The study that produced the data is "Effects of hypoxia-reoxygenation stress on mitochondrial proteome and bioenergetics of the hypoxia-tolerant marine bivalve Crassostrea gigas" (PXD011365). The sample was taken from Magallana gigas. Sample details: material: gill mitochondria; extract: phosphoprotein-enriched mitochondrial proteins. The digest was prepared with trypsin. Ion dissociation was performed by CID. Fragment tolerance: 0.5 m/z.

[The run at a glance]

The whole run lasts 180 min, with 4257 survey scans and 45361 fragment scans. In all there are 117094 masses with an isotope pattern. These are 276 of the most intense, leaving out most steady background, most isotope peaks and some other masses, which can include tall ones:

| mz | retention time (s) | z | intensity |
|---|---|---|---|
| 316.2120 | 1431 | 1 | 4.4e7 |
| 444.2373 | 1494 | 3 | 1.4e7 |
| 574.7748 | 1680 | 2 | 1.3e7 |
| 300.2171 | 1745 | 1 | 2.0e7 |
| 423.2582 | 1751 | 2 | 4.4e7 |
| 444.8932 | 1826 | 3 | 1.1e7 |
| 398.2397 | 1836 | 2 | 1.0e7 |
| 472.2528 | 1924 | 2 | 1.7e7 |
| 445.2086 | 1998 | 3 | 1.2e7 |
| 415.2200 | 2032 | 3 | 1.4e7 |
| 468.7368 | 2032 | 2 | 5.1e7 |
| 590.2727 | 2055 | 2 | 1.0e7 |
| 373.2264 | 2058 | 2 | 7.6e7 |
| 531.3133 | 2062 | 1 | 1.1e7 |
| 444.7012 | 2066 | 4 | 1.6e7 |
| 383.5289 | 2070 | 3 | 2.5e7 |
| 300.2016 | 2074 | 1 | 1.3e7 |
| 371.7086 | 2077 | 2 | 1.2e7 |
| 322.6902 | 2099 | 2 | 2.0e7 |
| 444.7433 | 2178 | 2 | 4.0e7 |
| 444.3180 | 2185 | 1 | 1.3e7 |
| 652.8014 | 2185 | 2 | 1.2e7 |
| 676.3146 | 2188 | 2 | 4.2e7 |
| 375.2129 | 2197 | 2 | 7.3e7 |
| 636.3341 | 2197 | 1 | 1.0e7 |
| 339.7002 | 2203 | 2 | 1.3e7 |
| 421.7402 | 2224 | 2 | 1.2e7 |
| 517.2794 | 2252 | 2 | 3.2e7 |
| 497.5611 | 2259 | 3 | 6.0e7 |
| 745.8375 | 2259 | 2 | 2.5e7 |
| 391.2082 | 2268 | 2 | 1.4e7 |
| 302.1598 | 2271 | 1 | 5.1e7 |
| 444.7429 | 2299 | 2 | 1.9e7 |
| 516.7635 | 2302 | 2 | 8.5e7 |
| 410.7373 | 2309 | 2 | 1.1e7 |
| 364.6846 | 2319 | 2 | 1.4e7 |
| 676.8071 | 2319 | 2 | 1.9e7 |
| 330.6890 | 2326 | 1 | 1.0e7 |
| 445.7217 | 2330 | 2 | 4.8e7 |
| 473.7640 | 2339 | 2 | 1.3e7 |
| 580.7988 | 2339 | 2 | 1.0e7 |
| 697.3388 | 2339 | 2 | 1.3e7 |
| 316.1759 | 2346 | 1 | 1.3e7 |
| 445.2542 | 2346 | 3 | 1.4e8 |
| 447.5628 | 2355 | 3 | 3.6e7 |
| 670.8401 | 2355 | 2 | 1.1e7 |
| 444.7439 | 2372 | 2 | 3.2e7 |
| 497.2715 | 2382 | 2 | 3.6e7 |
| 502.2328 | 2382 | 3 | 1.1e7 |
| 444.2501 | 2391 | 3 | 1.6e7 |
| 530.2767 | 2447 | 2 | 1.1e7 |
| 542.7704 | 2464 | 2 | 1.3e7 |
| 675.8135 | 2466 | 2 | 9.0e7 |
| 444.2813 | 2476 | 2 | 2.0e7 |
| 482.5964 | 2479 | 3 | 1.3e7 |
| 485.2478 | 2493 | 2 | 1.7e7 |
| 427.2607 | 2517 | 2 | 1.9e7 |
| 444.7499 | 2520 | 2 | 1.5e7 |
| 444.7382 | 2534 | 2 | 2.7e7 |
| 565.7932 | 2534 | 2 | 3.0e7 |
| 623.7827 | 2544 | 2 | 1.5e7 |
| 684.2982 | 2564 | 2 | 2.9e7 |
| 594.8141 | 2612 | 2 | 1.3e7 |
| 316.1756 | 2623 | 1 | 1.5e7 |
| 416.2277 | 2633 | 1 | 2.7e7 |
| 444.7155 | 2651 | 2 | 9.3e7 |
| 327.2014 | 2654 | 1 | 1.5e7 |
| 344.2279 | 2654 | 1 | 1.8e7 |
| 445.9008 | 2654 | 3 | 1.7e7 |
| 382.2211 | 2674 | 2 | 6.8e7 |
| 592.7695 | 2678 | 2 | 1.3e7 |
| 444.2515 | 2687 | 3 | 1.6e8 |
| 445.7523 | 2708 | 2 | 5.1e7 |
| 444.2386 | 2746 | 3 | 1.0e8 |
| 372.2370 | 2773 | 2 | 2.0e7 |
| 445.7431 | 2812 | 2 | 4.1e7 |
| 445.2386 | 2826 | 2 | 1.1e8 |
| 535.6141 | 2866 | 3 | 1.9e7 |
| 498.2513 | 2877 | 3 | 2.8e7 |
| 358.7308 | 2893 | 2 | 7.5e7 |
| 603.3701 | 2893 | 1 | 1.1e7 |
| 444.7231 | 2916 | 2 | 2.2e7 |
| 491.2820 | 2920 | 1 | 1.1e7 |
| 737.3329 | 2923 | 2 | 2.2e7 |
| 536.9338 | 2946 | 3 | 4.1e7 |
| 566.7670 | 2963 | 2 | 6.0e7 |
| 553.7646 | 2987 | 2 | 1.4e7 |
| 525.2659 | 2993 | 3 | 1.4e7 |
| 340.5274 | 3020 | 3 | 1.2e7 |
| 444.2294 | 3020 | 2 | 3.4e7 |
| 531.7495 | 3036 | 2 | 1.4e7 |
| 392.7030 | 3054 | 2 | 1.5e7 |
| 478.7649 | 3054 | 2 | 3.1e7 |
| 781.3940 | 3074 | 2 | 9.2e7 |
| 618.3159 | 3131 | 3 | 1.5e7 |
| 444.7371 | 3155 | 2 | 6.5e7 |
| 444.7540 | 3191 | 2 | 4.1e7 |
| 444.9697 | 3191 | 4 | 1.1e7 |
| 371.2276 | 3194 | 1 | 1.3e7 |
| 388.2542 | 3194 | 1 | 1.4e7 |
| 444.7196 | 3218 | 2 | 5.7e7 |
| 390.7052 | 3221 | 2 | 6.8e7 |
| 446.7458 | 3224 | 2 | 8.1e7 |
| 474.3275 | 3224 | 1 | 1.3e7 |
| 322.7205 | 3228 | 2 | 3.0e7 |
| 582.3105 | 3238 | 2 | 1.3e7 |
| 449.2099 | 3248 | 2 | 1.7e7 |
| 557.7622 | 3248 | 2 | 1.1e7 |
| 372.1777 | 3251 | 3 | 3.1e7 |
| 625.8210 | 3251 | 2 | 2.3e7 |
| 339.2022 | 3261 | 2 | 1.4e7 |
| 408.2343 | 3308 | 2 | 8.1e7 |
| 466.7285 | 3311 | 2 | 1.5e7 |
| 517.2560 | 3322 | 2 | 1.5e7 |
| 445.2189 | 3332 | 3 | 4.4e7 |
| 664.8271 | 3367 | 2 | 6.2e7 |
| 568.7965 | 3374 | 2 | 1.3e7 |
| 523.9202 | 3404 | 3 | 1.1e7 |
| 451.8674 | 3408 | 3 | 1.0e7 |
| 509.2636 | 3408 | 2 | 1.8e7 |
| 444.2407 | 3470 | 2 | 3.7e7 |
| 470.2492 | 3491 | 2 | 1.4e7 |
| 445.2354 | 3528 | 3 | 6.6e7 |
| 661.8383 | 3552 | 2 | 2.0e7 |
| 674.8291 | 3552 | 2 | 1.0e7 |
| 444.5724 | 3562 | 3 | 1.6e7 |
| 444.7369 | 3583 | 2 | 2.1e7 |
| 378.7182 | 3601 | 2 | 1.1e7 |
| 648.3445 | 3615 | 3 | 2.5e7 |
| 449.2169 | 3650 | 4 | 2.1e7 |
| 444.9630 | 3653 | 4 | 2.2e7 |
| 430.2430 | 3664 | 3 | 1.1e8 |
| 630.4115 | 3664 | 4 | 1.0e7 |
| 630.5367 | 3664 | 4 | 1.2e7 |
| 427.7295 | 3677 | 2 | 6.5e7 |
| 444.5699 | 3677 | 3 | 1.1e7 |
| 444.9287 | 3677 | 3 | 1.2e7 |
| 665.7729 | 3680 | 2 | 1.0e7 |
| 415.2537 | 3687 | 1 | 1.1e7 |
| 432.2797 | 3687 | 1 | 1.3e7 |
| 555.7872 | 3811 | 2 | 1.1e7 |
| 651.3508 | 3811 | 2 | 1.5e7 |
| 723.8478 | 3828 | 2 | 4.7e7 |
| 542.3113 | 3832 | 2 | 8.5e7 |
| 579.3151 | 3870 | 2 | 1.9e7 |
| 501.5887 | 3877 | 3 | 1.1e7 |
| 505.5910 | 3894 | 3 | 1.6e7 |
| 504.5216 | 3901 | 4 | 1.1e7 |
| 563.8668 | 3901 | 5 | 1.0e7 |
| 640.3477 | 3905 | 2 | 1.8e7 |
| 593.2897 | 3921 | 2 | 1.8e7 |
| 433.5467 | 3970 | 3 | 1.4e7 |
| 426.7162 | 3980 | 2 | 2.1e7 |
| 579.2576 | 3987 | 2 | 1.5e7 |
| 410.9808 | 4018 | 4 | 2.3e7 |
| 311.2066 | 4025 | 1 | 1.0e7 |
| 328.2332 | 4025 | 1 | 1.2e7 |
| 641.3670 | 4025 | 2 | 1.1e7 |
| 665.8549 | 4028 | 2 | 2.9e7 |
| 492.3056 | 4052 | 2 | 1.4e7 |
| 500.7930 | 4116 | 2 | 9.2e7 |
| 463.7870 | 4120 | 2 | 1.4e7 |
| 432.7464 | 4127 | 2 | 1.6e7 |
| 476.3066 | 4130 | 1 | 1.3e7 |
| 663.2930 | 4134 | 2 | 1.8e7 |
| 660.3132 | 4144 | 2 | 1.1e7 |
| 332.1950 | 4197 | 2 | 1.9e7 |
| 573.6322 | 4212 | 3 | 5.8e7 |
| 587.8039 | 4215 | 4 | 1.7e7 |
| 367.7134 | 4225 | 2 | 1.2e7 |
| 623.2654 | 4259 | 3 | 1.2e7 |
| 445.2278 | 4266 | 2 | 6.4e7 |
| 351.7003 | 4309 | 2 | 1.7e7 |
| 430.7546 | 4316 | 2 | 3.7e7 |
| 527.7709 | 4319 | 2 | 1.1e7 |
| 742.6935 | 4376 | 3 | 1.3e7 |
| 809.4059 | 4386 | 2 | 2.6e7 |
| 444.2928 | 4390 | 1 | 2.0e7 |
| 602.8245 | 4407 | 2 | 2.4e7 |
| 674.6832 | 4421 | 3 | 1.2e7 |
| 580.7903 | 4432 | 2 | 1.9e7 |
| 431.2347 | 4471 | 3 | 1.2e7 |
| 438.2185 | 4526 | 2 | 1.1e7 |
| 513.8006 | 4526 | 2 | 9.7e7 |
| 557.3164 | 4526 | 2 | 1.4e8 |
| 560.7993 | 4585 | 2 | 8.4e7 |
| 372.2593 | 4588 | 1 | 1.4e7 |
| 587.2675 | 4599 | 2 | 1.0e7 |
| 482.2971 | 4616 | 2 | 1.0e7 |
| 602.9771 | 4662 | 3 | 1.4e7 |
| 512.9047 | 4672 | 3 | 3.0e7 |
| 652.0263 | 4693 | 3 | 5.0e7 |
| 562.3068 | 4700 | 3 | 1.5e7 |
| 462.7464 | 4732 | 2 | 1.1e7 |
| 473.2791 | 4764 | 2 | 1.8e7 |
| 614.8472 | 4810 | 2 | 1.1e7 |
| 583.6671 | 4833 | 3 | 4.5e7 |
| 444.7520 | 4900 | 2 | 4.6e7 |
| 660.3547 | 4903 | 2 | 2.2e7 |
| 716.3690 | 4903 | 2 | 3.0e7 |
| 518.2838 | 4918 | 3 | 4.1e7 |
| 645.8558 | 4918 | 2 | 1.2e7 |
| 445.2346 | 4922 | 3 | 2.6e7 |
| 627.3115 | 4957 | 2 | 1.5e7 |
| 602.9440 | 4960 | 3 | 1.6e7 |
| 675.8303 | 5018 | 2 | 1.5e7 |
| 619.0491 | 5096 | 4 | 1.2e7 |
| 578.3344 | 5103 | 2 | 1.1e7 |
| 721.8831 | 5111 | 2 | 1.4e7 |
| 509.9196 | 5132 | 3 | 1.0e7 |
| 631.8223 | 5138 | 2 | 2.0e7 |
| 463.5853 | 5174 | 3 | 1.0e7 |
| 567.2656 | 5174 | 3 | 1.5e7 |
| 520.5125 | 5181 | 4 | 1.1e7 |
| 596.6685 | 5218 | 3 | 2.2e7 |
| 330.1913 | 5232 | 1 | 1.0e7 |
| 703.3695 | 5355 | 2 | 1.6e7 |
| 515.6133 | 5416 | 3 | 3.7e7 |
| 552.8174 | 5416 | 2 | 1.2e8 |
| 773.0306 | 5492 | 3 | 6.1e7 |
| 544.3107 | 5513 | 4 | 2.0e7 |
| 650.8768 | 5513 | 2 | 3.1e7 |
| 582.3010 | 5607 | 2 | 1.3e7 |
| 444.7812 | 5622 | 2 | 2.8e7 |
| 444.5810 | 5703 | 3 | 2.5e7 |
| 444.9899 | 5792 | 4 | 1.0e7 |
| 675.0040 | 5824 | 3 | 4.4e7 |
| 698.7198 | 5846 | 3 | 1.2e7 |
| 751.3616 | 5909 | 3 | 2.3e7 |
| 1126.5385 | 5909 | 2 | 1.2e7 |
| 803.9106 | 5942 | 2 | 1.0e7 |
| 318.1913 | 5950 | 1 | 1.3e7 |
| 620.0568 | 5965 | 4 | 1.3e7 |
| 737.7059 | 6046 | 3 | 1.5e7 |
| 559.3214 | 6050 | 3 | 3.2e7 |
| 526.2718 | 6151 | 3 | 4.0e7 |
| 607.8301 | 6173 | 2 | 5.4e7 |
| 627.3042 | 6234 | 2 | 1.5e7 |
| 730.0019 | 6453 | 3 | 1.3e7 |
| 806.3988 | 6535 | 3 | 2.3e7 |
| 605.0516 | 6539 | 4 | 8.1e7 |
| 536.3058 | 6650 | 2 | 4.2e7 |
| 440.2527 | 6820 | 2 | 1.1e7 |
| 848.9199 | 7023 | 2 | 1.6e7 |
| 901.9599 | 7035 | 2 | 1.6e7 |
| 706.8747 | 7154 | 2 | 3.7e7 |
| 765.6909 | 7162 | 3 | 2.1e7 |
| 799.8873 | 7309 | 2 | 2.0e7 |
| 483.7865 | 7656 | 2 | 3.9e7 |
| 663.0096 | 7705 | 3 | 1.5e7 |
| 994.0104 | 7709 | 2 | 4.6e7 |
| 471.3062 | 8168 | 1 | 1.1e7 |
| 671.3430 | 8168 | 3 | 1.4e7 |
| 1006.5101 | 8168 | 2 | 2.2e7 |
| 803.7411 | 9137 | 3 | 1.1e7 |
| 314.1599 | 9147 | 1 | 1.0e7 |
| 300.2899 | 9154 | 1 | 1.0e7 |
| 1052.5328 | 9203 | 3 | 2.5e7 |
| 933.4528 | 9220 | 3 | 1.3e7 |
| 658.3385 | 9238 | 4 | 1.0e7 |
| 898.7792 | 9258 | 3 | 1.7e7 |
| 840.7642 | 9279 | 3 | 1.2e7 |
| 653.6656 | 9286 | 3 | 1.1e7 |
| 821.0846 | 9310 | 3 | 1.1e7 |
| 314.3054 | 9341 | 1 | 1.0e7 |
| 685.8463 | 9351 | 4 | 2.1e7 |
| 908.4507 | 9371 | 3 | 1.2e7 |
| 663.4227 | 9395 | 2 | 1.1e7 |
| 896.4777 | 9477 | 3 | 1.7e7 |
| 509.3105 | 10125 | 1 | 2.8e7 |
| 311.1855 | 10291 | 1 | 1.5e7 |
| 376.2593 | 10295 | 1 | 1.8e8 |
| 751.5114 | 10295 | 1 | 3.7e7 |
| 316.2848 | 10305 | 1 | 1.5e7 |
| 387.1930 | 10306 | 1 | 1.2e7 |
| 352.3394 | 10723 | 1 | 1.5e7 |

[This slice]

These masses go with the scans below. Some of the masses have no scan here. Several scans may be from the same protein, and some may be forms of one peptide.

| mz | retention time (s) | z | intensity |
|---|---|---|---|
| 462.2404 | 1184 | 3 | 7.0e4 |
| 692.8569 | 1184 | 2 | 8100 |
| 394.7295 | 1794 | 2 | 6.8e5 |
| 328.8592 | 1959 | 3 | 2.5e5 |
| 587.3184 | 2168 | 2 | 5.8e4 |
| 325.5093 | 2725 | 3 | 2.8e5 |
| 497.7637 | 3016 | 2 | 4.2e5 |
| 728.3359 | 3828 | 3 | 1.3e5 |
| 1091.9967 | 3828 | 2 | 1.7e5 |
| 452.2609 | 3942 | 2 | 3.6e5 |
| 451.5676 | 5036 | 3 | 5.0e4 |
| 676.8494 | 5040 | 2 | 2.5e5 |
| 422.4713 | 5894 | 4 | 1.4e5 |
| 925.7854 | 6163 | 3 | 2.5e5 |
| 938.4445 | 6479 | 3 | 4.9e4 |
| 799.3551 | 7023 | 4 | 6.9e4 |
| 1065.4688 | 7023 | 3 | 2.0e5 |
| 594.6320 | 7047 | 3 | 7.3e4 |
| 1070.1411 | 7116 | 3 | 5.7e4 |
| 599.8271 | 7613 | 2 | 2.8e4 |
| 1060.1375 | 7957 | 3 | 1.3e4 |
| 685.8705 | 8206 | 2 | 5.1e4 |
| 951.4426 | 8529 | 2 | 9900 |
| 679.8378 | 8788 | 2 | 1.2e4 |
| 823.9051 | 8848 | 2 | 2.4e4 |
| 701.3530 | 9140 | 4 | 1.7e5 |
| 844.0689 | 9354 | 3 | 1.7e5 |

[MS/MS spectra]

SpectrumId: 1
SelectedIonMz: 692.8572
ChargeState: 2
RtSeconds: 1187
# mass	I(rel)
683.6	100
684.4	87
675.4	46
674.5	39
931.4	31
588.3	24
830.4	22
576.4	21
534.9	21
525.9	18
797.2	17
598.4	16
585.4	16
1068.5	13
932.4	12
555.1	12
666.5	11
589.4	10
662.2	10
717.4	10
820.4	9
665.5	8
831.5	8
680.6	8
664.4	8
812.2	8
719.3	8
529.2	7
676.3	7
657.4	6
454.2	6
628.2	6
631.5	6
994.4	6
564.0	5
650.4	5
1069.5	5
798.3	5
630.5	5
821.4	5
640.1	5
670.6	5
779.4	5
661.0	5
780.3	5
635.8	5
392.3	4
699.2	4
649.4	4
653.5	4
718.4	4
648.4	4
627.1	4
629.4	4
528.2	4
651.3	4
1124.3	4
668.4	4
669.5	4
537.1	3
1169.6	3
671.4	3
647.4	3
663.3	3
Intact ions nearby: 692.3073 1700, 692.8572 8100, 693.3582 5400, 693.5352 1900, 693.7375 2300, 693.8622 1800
Explained peaks: 392.3 y_4, 588.3 y_6 +PV, 717.4 y_7 +E, 830.4 y_8 +L, 931.4 y_9 +T, 1068.5 y_10 +H, 534.9 y_10++, 1169.6 y_11 +T, 585.4 y_11++, 635.8 y_12++ +T, 454.2 b_4, 668.4 b_6 +TL, 797.2 b_7 +E, 699.2 y_7-H2O, 525.9 y_10-H2O++, 576.4 y_11-H2O++, 537.1 b_5-H2O, 683.6 precursor-H2O++, 589.4 y_6 M+1, 718.4 y_7 M+1, 798.3 b_7 M+1, 831.5 y_8 M+1, 932.4 y_9 M+1, 1069.5 y_10 M+1
Suggested sequence: NTTHTLEPVSSAK, probability 99%
Source protein: non-specific serine/threonine protein kinase (J7HDW1, Magallana gigas)

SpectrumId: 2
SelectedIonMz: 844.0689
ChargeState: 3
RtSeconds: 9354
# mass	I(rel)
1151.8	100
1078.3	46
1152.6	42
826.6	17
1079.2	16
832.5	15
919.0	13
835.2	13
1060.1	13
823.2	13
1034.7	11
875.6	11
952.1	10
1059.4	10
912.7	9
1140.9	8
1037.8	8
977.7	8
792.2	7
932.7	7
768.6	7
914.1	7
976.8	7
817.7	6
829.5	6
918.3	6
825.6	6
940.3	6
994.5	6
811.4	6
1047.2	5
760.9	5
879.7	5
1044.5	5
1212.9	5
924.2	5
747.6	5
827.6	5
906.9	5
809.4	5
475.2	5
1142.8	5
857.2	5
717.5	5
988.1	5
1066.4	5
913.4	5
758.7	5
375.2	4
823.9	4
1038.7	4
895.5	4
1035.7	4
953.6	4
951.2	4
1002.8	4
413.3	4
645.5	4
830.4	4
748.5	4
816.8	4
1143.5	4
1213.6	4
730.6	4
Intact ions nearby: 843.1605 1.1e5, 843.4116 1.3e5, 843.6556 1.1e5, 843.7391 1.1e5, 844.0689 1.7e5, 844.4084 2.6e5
Explained peaks: 717.5 y_5, 1044.5 y_8 +DIV, 977.7 y_16++, 1034.7 y_17++ +D, 1078.3 y_18++ +S, 1151.8 y_19++ +F, 375.2 b_3 +NLF, 912.7 y_15++ or y_7-NH3
Suggested sequence: NLFSDQ(+0.98)IESFSGC(+57.02)DIVDWLKR, probability 25%; else N(+0.98)LFSDQIESFSGC(+57.02)DIVDWLKR, probability 25%
Source protein: Regulator of G-protein signaling 7 (A0A8W8NE60, Magallana gigas), if the peptide is right

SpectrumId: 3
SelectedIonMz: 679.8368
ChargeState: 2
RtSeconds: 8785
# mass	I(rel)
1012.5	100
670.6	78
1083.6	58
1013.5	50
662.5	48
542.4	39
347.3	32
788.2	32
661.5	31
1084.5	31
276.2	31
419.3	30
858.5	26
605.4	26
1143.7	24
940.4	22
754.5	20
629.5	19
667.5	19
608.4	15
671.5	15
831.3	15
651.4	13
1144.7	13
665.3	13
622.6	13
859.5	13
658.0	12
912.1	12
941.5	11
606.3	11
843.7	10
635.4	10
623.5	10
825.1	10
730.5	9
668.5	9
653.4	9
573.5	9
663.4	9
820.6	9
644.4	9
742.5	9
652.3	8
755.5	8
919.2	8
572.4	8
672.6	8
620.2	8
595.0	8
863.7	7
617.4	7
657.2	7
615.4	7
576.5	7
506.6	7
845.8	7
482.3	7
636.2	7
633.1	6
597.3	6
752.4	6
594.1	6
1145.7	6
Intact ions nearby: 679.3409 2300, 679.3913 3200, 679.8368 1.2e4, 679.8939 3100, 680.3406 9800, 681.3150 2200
Explained peaks: 419.3 y_3 +PFR, 605.4 y_4 +W, 752.4 y_5 +F, 1012.5 y_7 +PY, 1083.6 y_8 +A, 542.4 y_8++, 276.2 b_2 +FQ, 347.3 b_3 +A, 754.5 b_6 +PYF, 940.4 b_7 +W, 670.6 precursor-H2O++, 606.3 y_4 M+1, 755.5 b_6 M+1, 941.5 b_7 M+1, 1013.5 y_7 M+1, 1084.5 y_8 M+1
Suggested sequence: FQAPYFWPFR, probability 99%
Source protein: Regulator of G-protein signaling 7 (A0A8W8NE60, Magallana gigas)

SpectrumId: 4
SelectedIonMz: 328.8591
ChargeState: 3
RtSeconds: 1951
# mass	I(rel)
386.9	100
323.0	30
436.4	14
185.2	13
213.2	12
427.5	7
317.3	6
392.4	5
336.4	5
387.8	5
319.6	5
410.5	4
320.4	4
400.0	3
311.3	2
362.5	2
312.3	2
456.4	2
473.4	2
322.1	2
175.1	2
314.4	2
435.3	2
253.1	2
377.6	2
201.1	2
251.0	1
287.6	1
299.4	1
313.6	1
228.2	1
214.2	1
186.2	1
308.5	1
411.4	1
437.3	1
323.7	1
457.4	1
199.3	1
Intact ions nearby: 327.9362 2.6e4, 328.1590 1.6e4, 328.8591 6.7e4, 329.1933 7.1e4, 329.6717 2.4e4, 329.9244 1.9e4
Explained peaks: 336.4 y_5++, 386.9 y_6++ +T, 436.4 y_7++ +V, 213.2 b_2 +IV, 185.2 a_2, 323.0 precursor-H2O+++
Suggested sequence: IVTPYHVR, probability 99%
Source protein: non-specific serine/threonine protein kinase (J7HDW1, Magallana gigas)

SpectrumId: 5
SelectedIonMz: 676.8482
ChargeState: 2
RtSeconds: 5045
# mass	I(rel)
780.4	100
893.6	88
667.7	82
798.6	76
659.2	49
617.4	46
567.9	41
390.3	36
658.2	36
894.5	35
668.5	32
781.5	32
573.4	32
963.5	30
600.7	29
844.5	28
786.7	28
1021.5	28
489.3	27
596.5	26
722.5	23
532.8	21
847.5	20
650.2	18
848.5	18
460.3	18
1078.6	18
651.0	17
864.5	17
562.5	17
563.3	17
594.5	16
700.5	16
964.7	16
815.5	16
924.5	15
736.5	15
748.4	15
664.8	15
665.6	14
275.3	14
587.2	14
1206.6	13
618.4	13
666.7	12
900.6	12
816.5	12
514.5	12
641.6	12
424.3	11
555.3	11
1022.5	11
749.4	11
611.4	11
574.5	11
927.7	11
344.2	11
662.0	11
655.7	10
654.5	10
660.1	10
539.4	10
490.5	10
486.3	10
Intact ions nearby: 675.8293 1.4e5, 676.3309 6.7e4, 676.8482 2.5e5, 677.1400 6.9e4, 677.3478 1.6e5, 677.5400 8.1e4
Explained peaks: 275.3 y_2 +QK, 390.3 y_3 +D, 489.3 y_4 +V, 617.4 y_5 +Q, 780.4 y_6 +Y, 893.6 y_7 +L, 1021.5 y_8 +Q, 567.9 y_9++ +L, 611.4 y_10++ +S, 460.3 b_4, 573.4 b_5 +L, 736.5 b_6 +Y, 864.5 b_7 +Q, 963.5 b_8 +V, 1078.6 b_9 +D, 1206.6 b_10 +Q, 555.3 b_5-H2O, 847.5 b_7-NH3, 667.7 precursor-H2O++, 490.5 y_4 M+1, 574.5 b_5 M+1, 618.4 y_5 M+1, 781.5 y_6 M+1, 894.5 y_7 M+1, 964.7 b_8 M+1, 1022.5 y_8 M+1
Suggested sequence: MSLQLYQVDQK, probability 99%
Source protein: non-specific serine/threonine protein kinase (J7HDW1, Magallana gigas)

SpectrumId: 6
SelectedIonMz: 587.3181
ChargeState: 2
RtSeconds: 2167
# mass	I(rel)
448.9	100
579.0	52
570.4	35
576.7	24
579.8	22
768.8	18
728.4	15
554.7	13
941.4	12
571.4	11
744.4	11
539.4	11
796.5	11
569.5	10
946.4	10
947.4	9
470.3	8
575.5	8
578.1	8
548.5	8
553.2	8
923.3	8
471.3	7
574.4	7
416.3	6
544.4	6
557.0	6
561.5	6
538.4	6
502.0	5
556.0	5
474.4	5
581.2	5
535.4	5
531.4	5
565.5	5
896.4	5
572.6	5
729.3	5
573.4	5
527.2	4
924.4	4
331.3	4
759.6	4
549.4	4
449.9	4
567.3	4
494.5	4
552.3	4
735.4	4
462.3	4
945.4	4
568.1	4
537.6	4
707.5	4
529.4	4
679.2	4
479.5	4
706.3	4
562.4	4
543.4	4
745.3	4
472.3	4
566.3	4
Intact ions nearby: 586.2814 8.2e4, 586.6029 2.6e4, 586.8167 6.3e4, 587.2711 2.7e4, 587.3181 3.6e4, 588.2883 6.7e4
Explained peaks: no ion series assigned
Suggested sequence: none found

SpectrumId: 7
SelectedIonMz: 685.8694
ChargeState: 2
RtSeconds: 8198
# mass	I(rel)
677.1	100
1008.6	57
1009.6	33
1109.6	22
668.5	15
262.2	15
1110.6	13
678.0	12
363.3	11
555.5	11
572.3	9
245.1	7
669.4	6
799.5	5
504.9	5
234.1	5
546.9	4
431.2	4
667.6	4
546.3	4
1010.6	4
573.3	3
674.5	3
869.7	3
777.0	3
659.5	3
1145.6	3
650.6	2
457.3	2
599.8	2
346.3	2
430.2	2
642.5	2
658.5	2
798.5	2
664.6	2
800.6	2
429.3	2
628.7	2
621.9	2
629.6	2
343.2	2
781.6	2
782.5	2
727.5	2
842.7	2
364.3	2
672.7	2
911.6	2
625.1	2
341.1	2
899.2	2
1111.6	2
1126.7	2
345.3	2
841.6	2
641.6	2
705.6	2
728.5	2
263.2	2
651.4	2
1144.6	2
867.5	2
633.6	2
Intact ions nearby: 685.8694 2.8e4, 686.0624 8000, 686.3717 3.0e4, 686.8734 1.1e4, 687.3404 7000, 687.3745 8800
Explained peaks: 457.3 y_3 +FYK, 572.3 y_4 +D, 798.5 y_6 +LI, 1008.6 y_8 +PL, 504.9 y_8++, 1109.6 y_9 +T, 555.5 y_9++, 262.2 b_2 +NF, 363.3 b_3 +T, 573.3 b_5 +PL, 799.5 b_7 +LI, 546.3 y_9-H2O++, 245.1 b_2-NH3, 234.1 a_2, 658.5 a_6, 677.1 precursor-H2O++, 364.3 b_3 M+1, 800.6 b_7 M+1, 1009.6 y_8 M+1, 1110.6 y_9 M+1
Suggested sequence: NFTPLLIDFYK, probability 99%
Source protein: Nucleoredoxin (A0A8W8KLV1, Magallana gigas)

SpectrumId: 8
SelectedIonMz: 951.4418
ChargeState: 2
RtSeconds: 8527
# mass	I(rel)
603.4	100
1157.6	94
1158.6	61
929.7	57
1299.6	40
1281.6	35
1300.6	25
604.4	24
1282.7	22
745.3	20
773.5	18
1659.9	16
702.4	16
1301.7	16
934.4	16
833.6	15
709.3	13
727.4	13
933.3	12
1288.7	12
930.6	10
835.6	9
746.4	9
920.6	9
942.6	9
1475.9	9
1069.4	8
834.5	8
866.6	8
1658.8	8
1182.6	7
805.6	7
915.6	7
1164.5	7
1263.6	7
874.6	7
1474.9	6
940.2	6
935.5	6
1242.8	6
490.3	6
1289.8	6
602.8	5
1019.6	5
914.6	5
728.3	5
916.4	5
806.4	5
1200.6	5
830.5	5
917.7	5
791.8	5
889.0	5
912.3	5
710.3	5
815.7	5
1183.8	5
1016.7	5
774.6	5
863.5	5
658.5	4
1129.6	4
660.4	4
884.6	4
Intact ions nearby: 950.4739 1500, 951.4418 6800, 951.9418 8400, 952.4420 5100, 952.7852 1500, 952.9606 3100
Explained peaks: 603.4 y_5, 702.4 y_6 +V, 773.5 y_7 +A, 874.6 y_8 +T, 1157.6 y_10 +PW, 1288.7 y_11 +M, 805.6 y_14++ +FSS, 745.3 b_6, 1129.6 b_9 +PWT, 1200.6 b_10 +A, 1299.6 b_11 +V, 1658.8 b_14 +PFD, 727.4 b_6-H2O, 1182.6 b_10-H2O, 1281.6 b_11-H2O, 942.6 precursor-H2O++, 604.4 y_5 M+1, 728.3 b_6-H2O M+1, 746.4 b_6 M+1, 774.6 y_7 M+1, 1158.6 y_10 M+1, 1183.8 b_10-H2O M+1, 1282.7 b_11-H2O M+1, 1289.8 y_11 M+1, 1300.6 b_11 M+1
Suggested sequence: EYFSSMPWTAVPFDPK, probability 99%
Source protein: Nucleoredoxin (A0A8W8KLV1, Magallana gigas)

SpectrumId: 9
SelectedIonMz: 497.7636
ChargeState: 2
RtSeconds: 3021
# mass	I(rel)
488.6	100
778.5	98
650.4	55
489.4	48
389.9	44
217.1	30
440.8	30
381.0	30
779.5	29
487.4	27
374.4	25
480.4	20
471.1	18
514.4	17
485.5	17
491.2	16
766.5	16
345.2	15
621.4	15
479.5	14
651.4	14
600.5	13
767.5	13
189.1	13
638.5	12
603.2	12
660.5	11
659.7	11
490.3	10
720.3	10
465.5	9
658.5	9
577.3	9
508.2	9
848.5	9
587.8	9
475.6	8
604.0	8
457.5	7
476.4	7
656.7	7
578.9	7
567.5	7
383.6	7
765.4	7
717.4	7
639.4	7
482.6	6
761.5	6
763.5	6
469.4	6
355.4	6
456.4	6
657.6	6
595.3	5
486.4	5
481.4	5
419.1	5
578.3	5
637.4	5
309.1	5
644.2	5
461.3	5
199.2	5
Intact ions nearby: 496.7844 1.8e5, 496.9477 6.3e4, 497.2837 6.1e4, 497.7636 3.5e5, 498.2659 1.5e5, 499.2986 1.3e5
Explained peaks: 374.4 y_3 +NLK, 487.4 y_4 +I, 650.4 y_5 +Y, 778.5 y_6 +Q, 389.9 y_6++, 217.1 b_2 +SE, 345.2 b_3 +Q, 508.2 b_4 +Y, 621.4 b_5 +I, 848.5 b_7 +NL, 469.4 y_4-H2O, 761.5 y_6-NH3, 199.2 b_2-H2O, 491.2 b_4-NH3, 717.4 b_6-H2O, 189.1 a_2, 488.6 precursor-H2O++, 651.4 y_5 M+1, 779.5 y_6 M+1
Suggested sequence: SEQYINLK, probability 99%
Source protein: Regulator of G-protein signaling 7 (A0A8W8NE60, Magallana gigas)

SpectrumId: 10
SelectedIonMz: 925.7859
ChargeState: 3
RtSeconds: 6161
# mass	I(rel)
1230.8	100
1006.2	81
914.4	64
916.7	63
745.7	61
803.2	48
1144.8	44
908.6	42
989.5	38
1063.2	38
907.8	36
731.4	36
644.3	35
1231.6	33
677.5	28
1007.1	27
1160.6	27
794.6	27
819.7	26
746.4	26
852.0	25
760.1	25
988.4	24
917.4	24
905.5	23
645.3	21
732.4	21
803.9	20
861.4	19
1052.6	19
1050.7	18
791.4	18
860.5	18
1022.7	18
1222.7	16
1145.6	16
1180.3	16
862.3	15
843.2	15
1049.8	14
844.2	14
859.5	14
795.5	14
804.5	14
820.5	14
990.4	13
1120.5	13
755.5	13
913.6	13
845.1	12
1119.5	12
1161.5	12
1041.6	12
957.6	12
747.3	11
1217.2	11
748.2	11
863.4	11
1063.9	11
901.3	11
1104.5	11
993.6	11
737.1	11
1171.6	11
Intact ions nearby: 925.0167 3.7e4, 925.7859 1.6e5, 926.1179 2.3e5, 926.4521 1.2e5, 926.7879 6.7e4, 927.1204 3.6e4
Explained peaks: 677.5 y_6, 791.4 y_7 +N, 905.5 y_8 +N, 1052.6 y_9 +F, 755.5 y_14++, 819.7 y_15++ +K, 1006.2 y_18++ +PLY, 1063.2 y_19++ +N, 1144.8 y_20++ +Y, 1180.3 y_21++ +A, 1230.8 y_22++ +T, 1120.5 b_9-H2O, 957.6 y_17++ or b_8-H2O, 1222.7 b_21++ or y_11-H2O
Suggested sequence: WETAYNPLYKPATSTFNNPTFGQK, probability 99%
Source protein: Integrin beta (A0A8W8M8K1, Magallana gigas)

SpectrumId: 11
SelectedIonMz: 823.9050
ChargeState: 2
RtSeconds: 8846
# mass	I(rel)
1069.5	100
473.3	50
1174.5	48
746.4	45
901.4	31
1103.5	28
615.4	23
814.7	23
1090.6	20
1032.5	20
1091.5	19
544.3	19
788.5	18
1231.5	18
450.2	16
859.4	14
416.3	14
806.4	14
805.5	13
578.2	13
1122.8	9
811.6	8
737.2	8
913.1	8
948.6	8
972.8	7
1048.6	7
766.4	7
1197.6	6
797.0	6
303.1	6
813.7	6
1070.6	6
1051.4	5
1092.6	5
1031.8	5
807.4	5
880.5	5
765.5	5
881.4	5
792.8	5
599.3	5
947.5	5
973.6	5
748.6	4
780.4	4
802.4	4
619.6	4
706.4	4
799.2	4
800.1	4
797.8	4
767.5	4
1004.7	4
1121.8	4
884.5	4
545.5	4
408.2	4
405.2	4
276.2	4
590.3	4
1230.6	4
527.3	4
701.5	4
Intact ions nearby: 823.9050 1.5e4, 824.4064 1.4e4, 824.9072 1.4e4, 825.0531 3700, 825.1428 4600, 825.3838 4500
Explained peaks: 416.3 y_4, 473.3 y_5 +G, 544.3 y_6 +A, 615.4 y_7 +A, 746.4 y_8 +M, 859.4 y_9 +I, 1069.5 y_11 +PI, 1197.6 y_12 +Q, 599.3 y_12++, 737.2 y_14++ +EF, 303.1 b_2 +(+42.01)-ME, 450.2 b_3 +F, 578.2 b_4 +Q, 788.5 b_6 +PI, 901.4 b_7 +I, 1032.5 b_8 +M, 1103.5 b_9 +A, 1174.5 b_10 +A, 1231.5 b_11 +G, 527.3 y_6-NH3, 814.7 precursor-H2O++, 1070.6 y_11 M+1
Suggested sequence: (+42.01)-MEFQPIIMAAGPGSR, probability 99%
Source protein: Translation initiation factor eIF2B subunit gamma (A0A8W8IC93, Magallana gigas)

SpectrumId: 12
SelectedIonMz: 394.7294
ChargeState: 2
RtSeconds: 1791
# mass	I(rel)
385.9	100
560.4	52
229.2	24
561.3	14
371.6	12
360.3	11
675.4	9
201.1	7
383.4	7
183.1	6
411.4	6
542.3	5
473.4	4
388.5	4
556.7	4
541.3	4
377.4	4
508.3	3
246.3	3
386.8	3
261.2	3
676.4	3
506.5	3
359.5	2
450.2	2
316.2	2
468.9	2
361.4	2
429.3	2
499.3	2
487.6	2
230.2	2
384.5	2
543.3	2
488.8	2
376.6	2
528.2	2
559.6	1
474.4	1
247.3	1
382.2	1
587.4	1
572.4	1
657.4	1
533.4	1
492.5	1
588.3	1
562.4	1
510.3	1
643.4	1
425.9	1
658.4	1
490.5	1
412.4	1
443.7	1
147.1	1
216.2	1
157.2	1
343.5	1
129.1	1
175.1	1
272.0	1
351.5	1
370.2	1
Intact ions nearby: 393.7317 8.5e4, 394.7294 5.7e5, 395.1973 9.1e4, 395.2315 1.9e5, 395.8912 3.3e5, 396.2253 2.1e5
Explained peaks: 261.2 y_2 +NK, 360.3 y_3 +V, 473.4 y_4 +I, 560.4 y_5 +S, 675.4 y_6 +D, 229.2 b_2 +LD, 316.2 b_3 +S, 542.3 y_5-H2O, 411.4 b_4-H2O, 201.1 a_2, 385.9 precursor-H2O++, 361.4 y_3 M+1, 412.4 b_4-H2O M+1, 474.4 y_4 M+1, 561.3 y_5 M+1, 676.4 y_6 M+1
Suggested sequence: LDSIVNK, probability 99%
Source protein: Plasminogen receptor (KT) (A0A8W8L3S3, Magallana gigas)

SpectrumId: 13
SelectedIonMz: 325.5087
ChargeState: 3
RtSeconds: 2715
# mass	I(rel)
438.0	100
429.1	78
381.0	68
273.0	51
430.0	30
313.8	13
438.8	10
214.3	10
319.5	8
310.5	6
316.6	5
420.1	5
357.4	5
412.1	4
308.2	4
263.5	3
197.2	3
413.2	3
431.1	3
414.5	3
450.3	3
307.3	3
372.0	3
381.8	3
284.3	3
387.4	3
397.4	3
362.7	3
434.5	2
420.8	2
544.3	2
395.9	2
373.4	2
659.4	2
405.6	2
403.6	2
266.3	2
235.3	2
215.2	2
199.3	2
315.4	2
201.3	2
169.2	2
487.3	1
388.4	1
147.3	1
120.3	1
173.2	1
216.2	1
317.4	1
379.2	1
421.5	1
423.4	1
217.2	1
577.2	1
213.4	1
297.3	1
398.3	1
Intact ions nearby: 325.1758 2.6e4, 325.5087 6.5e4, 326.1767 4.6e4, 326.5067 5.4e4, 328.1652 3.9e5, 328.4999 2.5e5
Explained peaks: no ion series assigned
Suggested sequence: unknown

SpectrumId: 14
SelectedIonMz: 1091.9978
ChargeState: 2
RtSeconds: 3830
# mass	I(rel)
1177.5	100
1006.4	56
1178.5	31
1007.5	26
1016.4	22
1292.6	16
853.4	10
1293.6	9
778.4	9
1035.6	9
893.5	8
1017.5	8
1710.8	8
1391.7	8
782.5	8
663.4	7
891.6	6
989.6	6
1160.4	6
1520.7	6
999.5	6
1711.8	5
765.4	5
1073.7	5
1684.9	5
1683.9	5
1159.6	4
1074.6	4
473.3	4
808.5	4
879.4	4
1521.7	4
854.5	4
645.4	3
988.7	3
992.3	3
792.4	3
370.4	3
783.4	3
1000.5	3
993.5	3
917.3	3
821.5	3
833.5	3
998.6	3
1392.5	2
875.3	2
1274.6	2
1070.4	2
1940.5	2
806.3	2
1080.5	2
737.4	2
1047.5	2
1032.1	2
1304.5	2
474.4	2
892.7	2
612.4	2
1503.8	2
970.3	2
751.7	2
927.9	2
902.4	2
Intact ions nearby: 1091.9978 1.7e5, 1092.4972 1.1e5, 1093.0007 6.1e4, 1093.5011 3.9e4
Explained peaks: 473.3 y_4, 808.5 y_7 +GYD, 879.4 y_8 +A, 993.5 y_9 +N, 1080.5 y_10 +S, 1177.5 y_11 +P, 1292.6 y_12 +D, 1391.7 y_13 +V, 1520.7 y_14 +E, 1683.9 y_15 +Y, 1035.6 y_19++, 663.4 b_6, 792.4 b_7 +E, 891.6 b_8 +V, 1006.4 b_9 +D, 1304.5 b_12 +PSN, 1710.8 b_16, 1159.6 y_11-H2O, 1274.6 y_12-H2O, 833.5 y_15-H2O++, 645.4 b_6-H2O, 989.6 b_9-NH3, 892.7 b_8 M+1, 1007.5 b_9 M+1, 1178.5 y_11 M+1, 1293.6 y_12 M+1, 1392.5 y_13 M+1, 1521.7 y_14 M+1, 1684.9 y_15 M+1, 1711.8 b_16 M+1
Suggested sequence: (+42.01)-ASGNKYEVDPSNAGYDQTPK, probability 99%
Source protein: Galactosylceramide sulfotransferase (CGI_10015992, K1QNX8, Magallana gigas)

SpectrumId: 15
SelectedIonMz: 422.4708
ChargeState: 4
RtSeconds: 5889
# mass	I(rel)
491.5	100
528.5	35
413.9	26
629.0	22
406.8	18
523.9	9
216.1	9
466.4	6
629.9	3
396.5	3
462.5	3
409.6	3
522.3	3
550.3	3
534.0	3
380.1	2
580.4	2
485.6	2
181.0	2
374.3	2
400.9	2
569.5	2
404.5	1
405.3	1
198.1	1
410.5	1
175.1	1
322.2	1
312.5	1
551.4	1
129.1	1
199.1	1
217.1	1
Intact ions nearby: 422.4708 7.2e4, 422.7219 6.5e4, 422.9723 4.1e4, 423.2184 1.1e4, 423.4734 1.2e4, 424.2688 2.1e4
Explained peaks: 550.3 y_4, 409.6 y_6++ +MH, 466.4 y_7++ +I, 523.9 y_8++ +D, 629.0 y_10++ +PL, 462.5 y_11+++ +K, 491.5 y_12+++ +S, 534.0 y_13+++ +Q, 216.1 b_2 +SQ, 528.5 b_5 +SKP, 380.1 b_10+++, 551.4 y_4 M+1
Suggested sequence: SQSKPLDIMHEVFR, probability 99%
Source protein: non-specific serine/threonine protein kinase (J7HDW1, Magallana gigas)

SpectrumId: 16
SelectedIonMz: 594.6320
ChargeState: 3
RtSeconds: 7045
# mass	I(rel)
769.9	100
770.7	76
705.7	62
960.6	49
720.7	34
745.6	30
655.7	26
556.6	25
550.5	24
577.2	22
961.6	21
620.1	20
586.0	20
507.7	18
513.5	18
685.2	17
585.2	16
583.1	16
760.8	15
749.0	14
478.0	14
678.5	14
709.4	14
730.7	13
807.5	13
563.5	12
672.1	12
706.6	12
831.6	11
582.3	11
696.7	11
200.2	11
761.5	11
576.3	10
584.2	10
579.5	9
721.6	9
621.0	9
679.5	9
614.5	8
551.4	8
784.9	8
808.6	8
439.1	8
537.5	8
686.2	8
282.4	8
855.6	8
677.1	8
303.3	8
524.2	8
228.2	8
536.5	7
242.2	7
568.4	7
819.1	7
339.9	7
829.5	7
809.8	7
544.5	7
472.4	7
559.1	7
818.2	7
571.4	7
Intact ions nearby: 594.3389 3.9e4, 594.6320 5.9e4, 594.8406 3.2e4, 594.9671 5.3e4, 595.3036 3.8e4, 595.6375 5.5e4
Explained peaks: 303.3 y_2 +RK, 563.5 y_4 +FL, 282.4 y_4++, 678.5 y_5 +D, 339.9 y_5++, 807.5 y_6 +E, 478.0 y_7++ +F, 677.1 y_10++ +LRE, 705.7 y_11++ +G, 769.9 y_12++ +Q, 513.5 y_12+++, 556.6 y_13+++ +E, 808.6 y_6 M+1
Suggested sequence: DEQGLREFEDFLRK, probability 99%
Source protein: Regulator of G-protein signaling 7 (A0A8W8NE60, Magallana gigas)

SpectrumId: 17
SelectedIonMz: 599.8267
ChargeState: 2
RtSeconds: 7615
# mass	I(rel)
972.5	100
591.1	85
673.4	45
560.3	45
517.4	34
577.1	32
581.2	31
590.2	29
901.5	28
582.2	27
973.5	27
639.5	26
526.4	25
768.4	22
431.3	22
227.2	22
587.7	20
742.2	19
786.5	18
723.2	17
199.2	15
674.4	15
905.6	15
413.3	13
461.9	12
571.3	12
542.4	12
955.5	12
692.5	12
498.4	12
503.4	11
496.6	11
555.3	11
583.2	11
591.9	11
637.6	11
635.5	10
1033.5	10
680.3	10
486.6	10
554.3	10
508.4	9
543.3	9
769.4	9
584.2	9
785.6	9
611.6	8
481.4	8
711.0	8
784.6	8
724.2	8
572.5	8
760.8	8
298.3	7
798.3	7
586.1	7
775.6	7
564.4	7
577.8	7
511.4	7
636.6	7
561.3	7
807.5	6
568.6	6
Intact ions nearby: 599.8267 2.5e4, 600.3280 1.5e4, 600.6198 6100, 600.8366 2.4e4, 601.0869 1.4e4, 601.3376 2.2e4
Explained peaks: 431.3 y_3 +HQF, 560.3 y_4 +E, 673.4 y_5 +L, 786.5 y_6 +L, 901.5 y_7 +D, 972.5 y_8 +A, 227.2 b_2 +IL, 298.3 b_3 +A, 413.3 b_4 +D, 526.4 b_5 +L, 639.5 b_6 +L, 905.6 b_8 +EH, 1033.5 b_9 +Q, 517.4 b_9++, 955.5 y_8-NH3, 508.4 b_5-H2O, 199.2 a_2, 498.4 a_5, 768.4 b_7 or y_6-H2O, 591.1 precursor-H2O++, 561.3 y_4 M+1, 674.4 y_5 M+1, 973.5 y_8 M+1
Suggested sequence: ILADLLEHQF, probability 99%
Source protein: AP-2 complex subunit alpha (CGI_10019472, K1QAB1, Magallana gigas)

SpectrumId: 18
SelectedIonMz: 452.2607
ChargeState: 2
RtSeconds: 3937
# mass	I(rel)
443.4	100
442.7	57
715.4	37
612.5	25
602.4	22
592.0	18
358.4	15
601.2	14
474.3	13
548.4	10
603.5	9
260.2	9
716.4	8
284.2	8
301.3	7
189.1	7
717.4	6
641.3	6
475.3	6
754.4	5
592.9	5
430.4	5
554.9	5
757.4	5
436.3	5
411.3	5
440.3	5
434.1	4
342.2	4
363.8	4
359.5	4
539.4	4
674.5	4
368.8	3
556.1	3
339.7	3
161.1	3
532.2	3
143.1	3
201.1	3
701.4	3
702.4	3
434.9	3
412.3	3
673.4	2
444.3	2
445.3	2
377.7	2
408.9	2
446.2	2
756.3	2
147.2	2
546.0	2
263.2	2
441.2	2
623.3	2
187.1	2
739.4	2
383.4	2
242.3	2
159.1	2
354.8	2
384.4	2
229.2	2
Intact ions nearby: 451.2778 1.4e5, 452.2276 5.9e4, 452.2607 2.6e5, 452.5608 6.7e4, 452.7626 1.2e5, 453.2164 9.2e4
Explained peaks: 147.2 y_1 +K, 260.2 y_2 +L, 474.3 y_4 +DV, 602.4 y_5 +Q, 715.4 y_6 +I, 358.4 y_6++, 189.1 b_2 +ST, 430.4 b_4 +IQ, 757.4 b_7 +DVL, 342.2 y_3-NH3, 284.2 b_3-H2O, 739.4 b_7-H2O, 161.1 a_2, 443.4 precursor-H2O++, 475.3 y_4 M+1, 603.5 y_5 M+1, 716.4 y_6 M+1
Suggested sequence: STIQDVLK, probability 99%
Source protein: AP-2 complex subunit alpha (CGI_10019472, K1QAB1, Magallana gigas)

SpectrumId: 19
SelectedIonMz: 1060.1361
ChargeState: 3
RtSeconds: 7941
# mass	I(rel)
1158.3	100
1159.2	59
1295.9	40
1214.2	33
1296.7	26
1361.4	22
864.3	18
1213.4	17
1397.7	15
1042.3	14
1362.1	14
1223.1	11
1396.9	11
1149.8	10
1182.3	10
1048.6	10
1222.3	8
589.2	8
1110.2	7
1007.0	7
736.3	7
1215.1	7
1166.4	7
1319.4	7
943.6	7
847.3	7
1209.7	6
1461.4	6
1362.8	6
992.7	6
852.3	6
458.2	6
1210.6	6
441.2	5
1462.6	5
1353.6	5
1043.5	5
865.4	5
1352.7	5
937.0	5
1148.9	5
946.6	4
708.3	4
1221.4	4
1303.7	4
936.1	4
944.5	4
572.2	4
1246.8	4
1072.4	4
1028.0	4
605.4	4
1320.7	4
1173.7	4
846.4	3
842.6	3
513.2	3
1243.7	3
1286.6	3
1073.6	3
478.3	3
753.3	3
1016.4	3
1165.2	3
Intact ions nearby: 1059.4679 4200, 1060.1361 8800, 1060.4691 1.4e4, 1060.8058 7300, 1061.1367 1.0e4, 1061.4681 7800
Explained peaks: 478.3 y_4, 1072.4 y_9, 1209.7 y_10 +H, 936.1 y_17++, 992.7 y_18++ +L, 1158.3 y_21++ +PSF, 1222.3 y_22++ +Q, 1295.9 y_23++ +F, 1361.4 y_24++ +M, 1396.9 y_25++ +A, 1461.4 y_26++ +E, 458.2 b_4, 589.2 b_5 +M, 736.3 b_6 +F, 864.3 b_7 +Q, 1048.6 b_9 +PS, 1213.4 y_22-H2O++, 846.4 b_7-H2O, 847.3 b_7-NH3, 865.4 b_7 M+1, 1210.6 y_10 M+1
Suggested sequence: C(+57.02)PEAMFQPSFLGMESSGIHETSYNSIMK, probability 99%
Source protein: Actin (O17320, Magallana gigas)

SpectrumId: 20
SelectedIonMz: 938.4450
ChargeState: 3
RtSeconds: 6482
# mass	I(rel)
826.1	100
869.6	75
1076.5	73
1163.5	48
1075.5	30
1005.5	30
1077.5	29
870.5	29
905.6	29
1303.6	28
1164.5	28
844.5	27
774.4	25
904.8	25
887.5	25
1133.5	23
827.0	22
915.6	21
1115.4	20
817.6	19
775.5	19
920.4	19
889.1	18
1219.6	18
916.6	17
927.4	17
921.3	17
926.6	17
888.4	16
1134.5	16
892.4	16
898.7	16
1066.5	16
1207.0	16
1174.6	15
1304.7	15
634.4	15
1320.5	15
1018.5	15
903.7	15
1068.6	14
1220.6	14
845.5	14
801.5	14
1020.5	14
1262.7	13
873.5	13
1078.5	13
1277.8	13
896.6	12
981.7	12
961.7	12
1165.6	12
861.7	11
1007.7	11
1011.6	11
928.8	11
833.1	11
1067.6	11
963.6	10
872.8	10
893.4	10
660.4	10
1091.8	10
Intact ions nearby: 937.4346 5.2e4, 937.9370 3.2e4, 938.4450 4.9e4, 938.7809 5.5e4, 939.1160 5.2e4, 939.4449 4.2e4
Explained peaks: 660.4 y_5, 774.4 y_6 +N, 887.5 y_7 +L, 1018.5 y_8 +M, 1133.5 y_9 +D, 826.1 y_13++, 869.6 y_14++ +S, 961.7 y_16++ +LA, 892.4 b_8, 1005.5 b_9 +L, 1076.5 b_10 +A, 1163.5 b_11 +S, 1020.5 b_18++, 888.4 y_7 M+1, 893.4 b_8 M+1, 1134.5 y_9 M+1, 1164.5 b_11 M+1
Suggested sequence: IFSSKEEALASPEYQDMLNEEINR, probability 99%
Source protein: AAA+ ATPase domain-containing protein (A0A8W8MV81, Magallana gigas)

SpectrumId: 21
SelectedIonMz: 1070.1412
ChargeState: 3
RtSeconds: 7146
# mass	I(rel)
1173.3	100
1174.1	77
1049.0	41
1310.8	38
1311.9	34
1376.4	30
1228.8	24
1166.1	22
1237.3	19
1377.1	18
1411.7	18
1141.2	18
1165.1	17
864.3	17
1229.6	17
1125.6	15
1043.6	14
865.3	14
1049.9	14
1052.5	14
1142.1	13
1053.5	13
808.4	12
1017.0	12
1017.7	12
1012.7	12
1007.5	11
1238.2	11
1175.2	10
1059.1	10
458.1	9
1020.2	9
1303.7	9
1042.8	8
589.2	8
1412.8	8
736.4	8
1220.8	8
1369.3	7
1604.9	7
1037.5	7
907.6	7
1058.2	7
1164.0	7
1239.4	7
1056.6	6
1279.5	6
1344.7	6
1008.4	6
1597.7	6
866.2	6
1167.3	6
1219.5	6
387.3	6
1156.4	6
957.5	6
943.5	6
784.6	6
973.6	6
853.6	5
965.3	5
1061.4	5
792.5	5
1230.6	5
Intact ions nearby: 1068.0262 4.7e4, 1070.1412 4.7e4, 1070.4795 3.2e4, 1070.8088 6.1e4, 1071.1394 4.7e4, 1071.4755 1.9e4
Explained peaks: 973.6 y_8, 792.5 y_14++, 1007.5 y_18++, 1173.3 y_21++ +PSF, 1237.3 y_22++ +Q, 1310.8 y_23++ +F, 1376.4 y_24++ +M, 1411.7 y_25++ +A, 1017.0 y_27+++ +PE, 387.3 b_3 +C(+57.02)PE, 458.1 b_4 +A, 589.2 b_5 +M, 736.4 b_6 +F, 864.3 b_7 +Q, 1219.5 b_22++, 1164.0 y_21-H2O++, 943.5 b_8-H2O
Suggested sequence: C(+57.02)PEAMFQPSFLGMESSGIHETTYNSIM(+15.99)K, probability 45%; else C(+57.02)PEAMFQPSFLGMESSGLHETTYNSIM(+15.99)K, probability 45%
These differ only by I and L, which have the same mass.
Source protein: a variant or close relative of Actin (O17320, Magallana gigas)

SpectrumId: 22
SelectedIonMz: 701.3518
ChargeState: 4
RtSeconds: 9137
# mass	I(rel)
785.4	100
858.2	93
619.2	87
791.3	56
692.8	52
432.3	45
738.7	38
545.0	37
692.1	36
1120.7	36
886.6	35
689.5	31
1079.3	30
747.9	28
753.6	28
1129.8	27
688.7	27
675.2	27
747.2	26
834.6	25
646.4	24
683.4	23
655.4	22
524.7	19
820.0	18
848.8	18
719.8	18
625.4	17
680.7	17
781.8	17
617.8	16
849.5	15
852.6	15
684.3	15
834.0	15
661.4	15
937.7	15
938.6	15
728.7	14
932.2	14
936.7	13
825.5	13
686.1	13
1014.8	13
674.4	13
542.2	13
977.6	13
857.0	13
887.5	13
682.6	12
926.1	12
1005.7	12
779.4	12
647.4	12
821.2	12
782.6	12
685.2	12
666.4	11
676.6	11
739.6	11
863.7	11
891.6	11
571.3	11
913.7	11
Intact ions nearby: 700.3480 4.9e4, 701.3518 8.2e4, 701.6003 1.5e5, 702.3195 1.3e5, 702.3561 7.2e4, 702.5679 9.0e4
Explained peaks: 432.3 y_4, 646.4 y_6 +TI, 571.3 b_5, 1014.8 b_18++, 1079.3 b_19++ +E, 1129.8 b_20++ +T, 1120.7 b_20-H2O++, 647.4 y_6 M+1
Suggested sequence: VLDNESYLLNMPHGLPSFETIEAGR, probability 90%
Source protein: Plasminogen receptor (KT) (A0A8W8L3S3, Magallana gigas)

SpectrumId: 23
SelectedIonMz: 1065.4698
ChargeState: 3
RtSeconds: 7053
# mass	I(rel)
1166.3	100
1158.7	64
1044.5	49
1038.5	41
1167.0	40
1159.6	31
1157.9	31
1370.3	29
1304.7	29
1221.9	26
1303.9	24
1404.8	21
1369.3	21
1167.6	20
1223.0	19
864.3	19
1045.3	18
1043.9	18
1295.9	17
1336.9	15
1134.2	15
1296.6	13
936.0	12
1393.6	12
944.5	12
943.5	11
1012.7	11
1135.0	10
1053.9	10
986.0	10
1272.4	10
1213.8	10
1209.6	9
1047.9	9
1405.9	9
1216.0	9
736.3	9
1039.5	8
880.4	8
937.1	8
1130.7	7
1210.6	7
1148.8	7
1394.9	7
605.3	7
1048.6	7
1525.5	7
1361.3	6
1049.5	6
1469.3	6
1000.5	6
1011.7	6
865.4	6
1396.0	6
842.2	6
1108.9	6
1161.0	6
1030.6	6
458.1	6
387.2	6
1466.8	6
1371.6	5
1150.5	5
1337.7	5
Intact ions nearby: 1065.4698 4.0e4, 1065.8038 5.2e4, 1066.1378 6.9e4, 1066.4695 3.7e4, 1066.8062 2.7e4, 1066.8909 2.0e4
Compared with scan 19, the neutral mass is about 16.00 Da heavier. Recurring here: scan 19's b_4, b_6, b_7, b_9 and y_10. Moved by the same mass, divided by the ion's charge: that scan's y_18++ to 1000.5, y_21++ to 1166.3, y_23++ to 1303.9, y_24++ to 1369.3, y_25++ to 1404.8.
Explained peaks: 943.5 y_8, 1209.6 y_10 +HE, 1466.8 y_13 +SGI, 1000.5 y_18++, 1166.3 y_21++ +PSF, 1303.9 y_23++ +FQ, 1369.3 y_24++ +M, 1404.8 y_25++ +A, 1469.3 y_26++ +E, 387.2 b_3 +C(+57.02)PE, 458.1 b_4 +A, 736.3 b_6 +MF, 864.3 b_7 +Q, 1048.6 b_9 +PS, 1304.7 y_11-H2O, 1393.6 b_25-H2O++, 865.4 b_7 M+1, 1210.6 y_10 M+1
Suggested sequence: C(+57.02)PEAMFQPSFLGM(+15.99)ESSGIHETSYNSIMK, probability 85%
Source protein: Actin (O17320, Magallana gigas)

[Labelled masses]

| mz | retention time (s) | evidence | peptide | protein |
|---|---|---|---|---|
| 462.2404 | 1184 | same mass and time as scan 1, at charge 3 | NTTHTLEPVSSAK | non-specific serine/threonine protein kinase (J7HDW1) |
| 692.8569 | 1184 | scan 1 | NTTHTLEPVSSAK | non-specific serine/threonine protein kinase (J7HDW1) |
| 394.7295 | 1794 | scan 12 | LDSIVNK | Plasminogen receptor (KT) (A0A8W8L3S3) |
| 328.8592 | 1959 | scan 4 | IVTPYHVR | non-specific serine/threonine protein kinase (J7HDW1) |
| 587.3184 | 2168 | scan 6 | unlabelled | - |
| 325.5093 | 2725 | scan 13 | unlabelled | - |
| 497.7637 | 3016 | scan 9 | SEQYINLK | Regulator of G-protein signaling 7 (A0A8W8NE60) |
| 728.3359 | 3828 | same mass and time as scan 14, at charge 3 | (+42.01)-ASGNKYEVDPSNAGYDQTPK | Galactosylceramide sulfotransferase (K1QNX8) |
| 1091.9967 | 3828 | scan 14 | (+42.01)-ASGNKYEVDPSNAGYDQTPK | Galactosylceramide sulfotransferase (K1QNX8) |
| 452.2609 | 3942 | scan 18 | STIQDVLK | AP-2 complex subunit alpha (K1QAB1) |
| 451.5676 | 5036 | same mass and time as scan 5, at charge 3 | MSLQLYQVDQK | non-specific serine/threonine protein kinase (J7HDW1) |
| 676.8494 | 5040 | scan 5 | MSLQLYQVDQK | non-specific serine/threonine protein kinase (J7HDW1) |
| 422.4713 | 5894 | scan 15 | SQSKPLDIMHEVFR | non-specific serine/threonine protein kinase (J7HDW1) |
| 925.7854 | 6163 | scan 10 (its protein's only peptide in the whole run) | WETAYNPLYKPATSTFNNPTFGQK | Integrin beta (A0A8W8M8K1) (rests on one peptide) |
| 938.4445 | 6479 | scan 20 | IFSSKEEALASPEYQDMLNEEINR | AAA+ ATPase domain-containing protein (A0A8W8MV81) |
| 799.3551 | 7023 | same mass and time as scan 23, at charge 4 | C(+57.02)PEAMFQPSFLGM(+15.99)ESSGIHETSYNSIMK | Actin (O17320) |
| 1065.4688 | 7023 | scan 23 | C(+57.02)PEAMFQPSFLGM(+15.99)ESSGIHETSYNSIMK | Actin (O17320) |
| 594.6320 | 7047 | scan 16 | DEQGLREFEDFLRK | Regulator of G-protein signaling 7 (A0A8W8NE60) |
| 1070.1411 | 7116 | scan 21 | C(+57.02)PEAMFQPSFLGMESSGIHETTYNSIM(+15.99)K (I or L uncertain) | a variant or close relative of Actin (O17320) |
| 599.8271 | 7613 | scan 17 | ILADLLEHQF | AP-2 complex subunit alpha (K1QAB1) |
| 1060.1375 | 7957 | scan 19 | C(+57.02)PEAMFQPSFLGMESSGIHETSYNSIMK | Actin (O17320) |
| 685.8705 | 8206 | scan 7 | NFTPLLIDFYK | Nucleoredoxin (A0A8W8KLV1) |
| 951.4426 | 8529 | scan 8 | EYFSSMPWTAVPFDPK | Nucleoredoxin (A0A8W8KLV1) |
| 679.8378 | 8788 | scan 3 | FQAPYFWPFR | Regulator of G-protein signaling 7 (A0A8W8NE60) |
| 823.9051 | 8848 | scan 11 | (+42.01)-MEFQPIIMAAGPGSR | Translation initiation factor eIF2B subunit gamma (A0A8W8IC93) |
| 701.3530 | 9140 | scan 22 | VLDNESYLLNMPHGLPSFETIEAGR | Plasminogen receptor (KT) (A0A8W8L3S3) |
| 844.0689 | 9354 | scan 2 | NLFSDQ(+0.98)IESFSGC(+57.02)DIVDWLKR (only a guess) | Regulator of G-protein signaling 7 (A0A8W8NE60), if the peptide is right |

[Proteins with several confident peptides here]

- Scans 1, 4, 5 and 15: 4 peptides of non-specific serine/threonine protein kinase (J7HDW1, Magallana gigas). These scans cover residues 392-404, 421-434, 445-452 and 466-476 of its 572 residues.
- Scans 3, 9 and 16: 3 peptides of Regulator of G-protein signaling 7 (A0A8W8NE60, Magallana gigas). These scans cover residues 112-121, 340-353 and 447-454 of its 620 residues. Scan 2 may belong here too.
- Scans 7 and 8: 2 peptides of Nucleoredoxin (A0A8W8KLV1, Magallana gigas). These scans cover residues 50-60 and 85-100 of its 416 residues.
- Scans 12 and 22: 2 peptides of Plasminogen receptor (KT) (A0A8W8L3S3, Magallana gigas). These scans cover residues 166-190 and 195-201 of its 207 residues.
- Scans 17 and 18: 2 peptides of AP-2 complex subunit alpha (CGI_10019472, K1QAB1, Magallana gigas). These scans cover residues 596-603 and 975-984 of its 984 residues.
- Scans 19, 21 and 23: 2 peptides of Actin (O17320, Magallana gigas) or of its close relatives.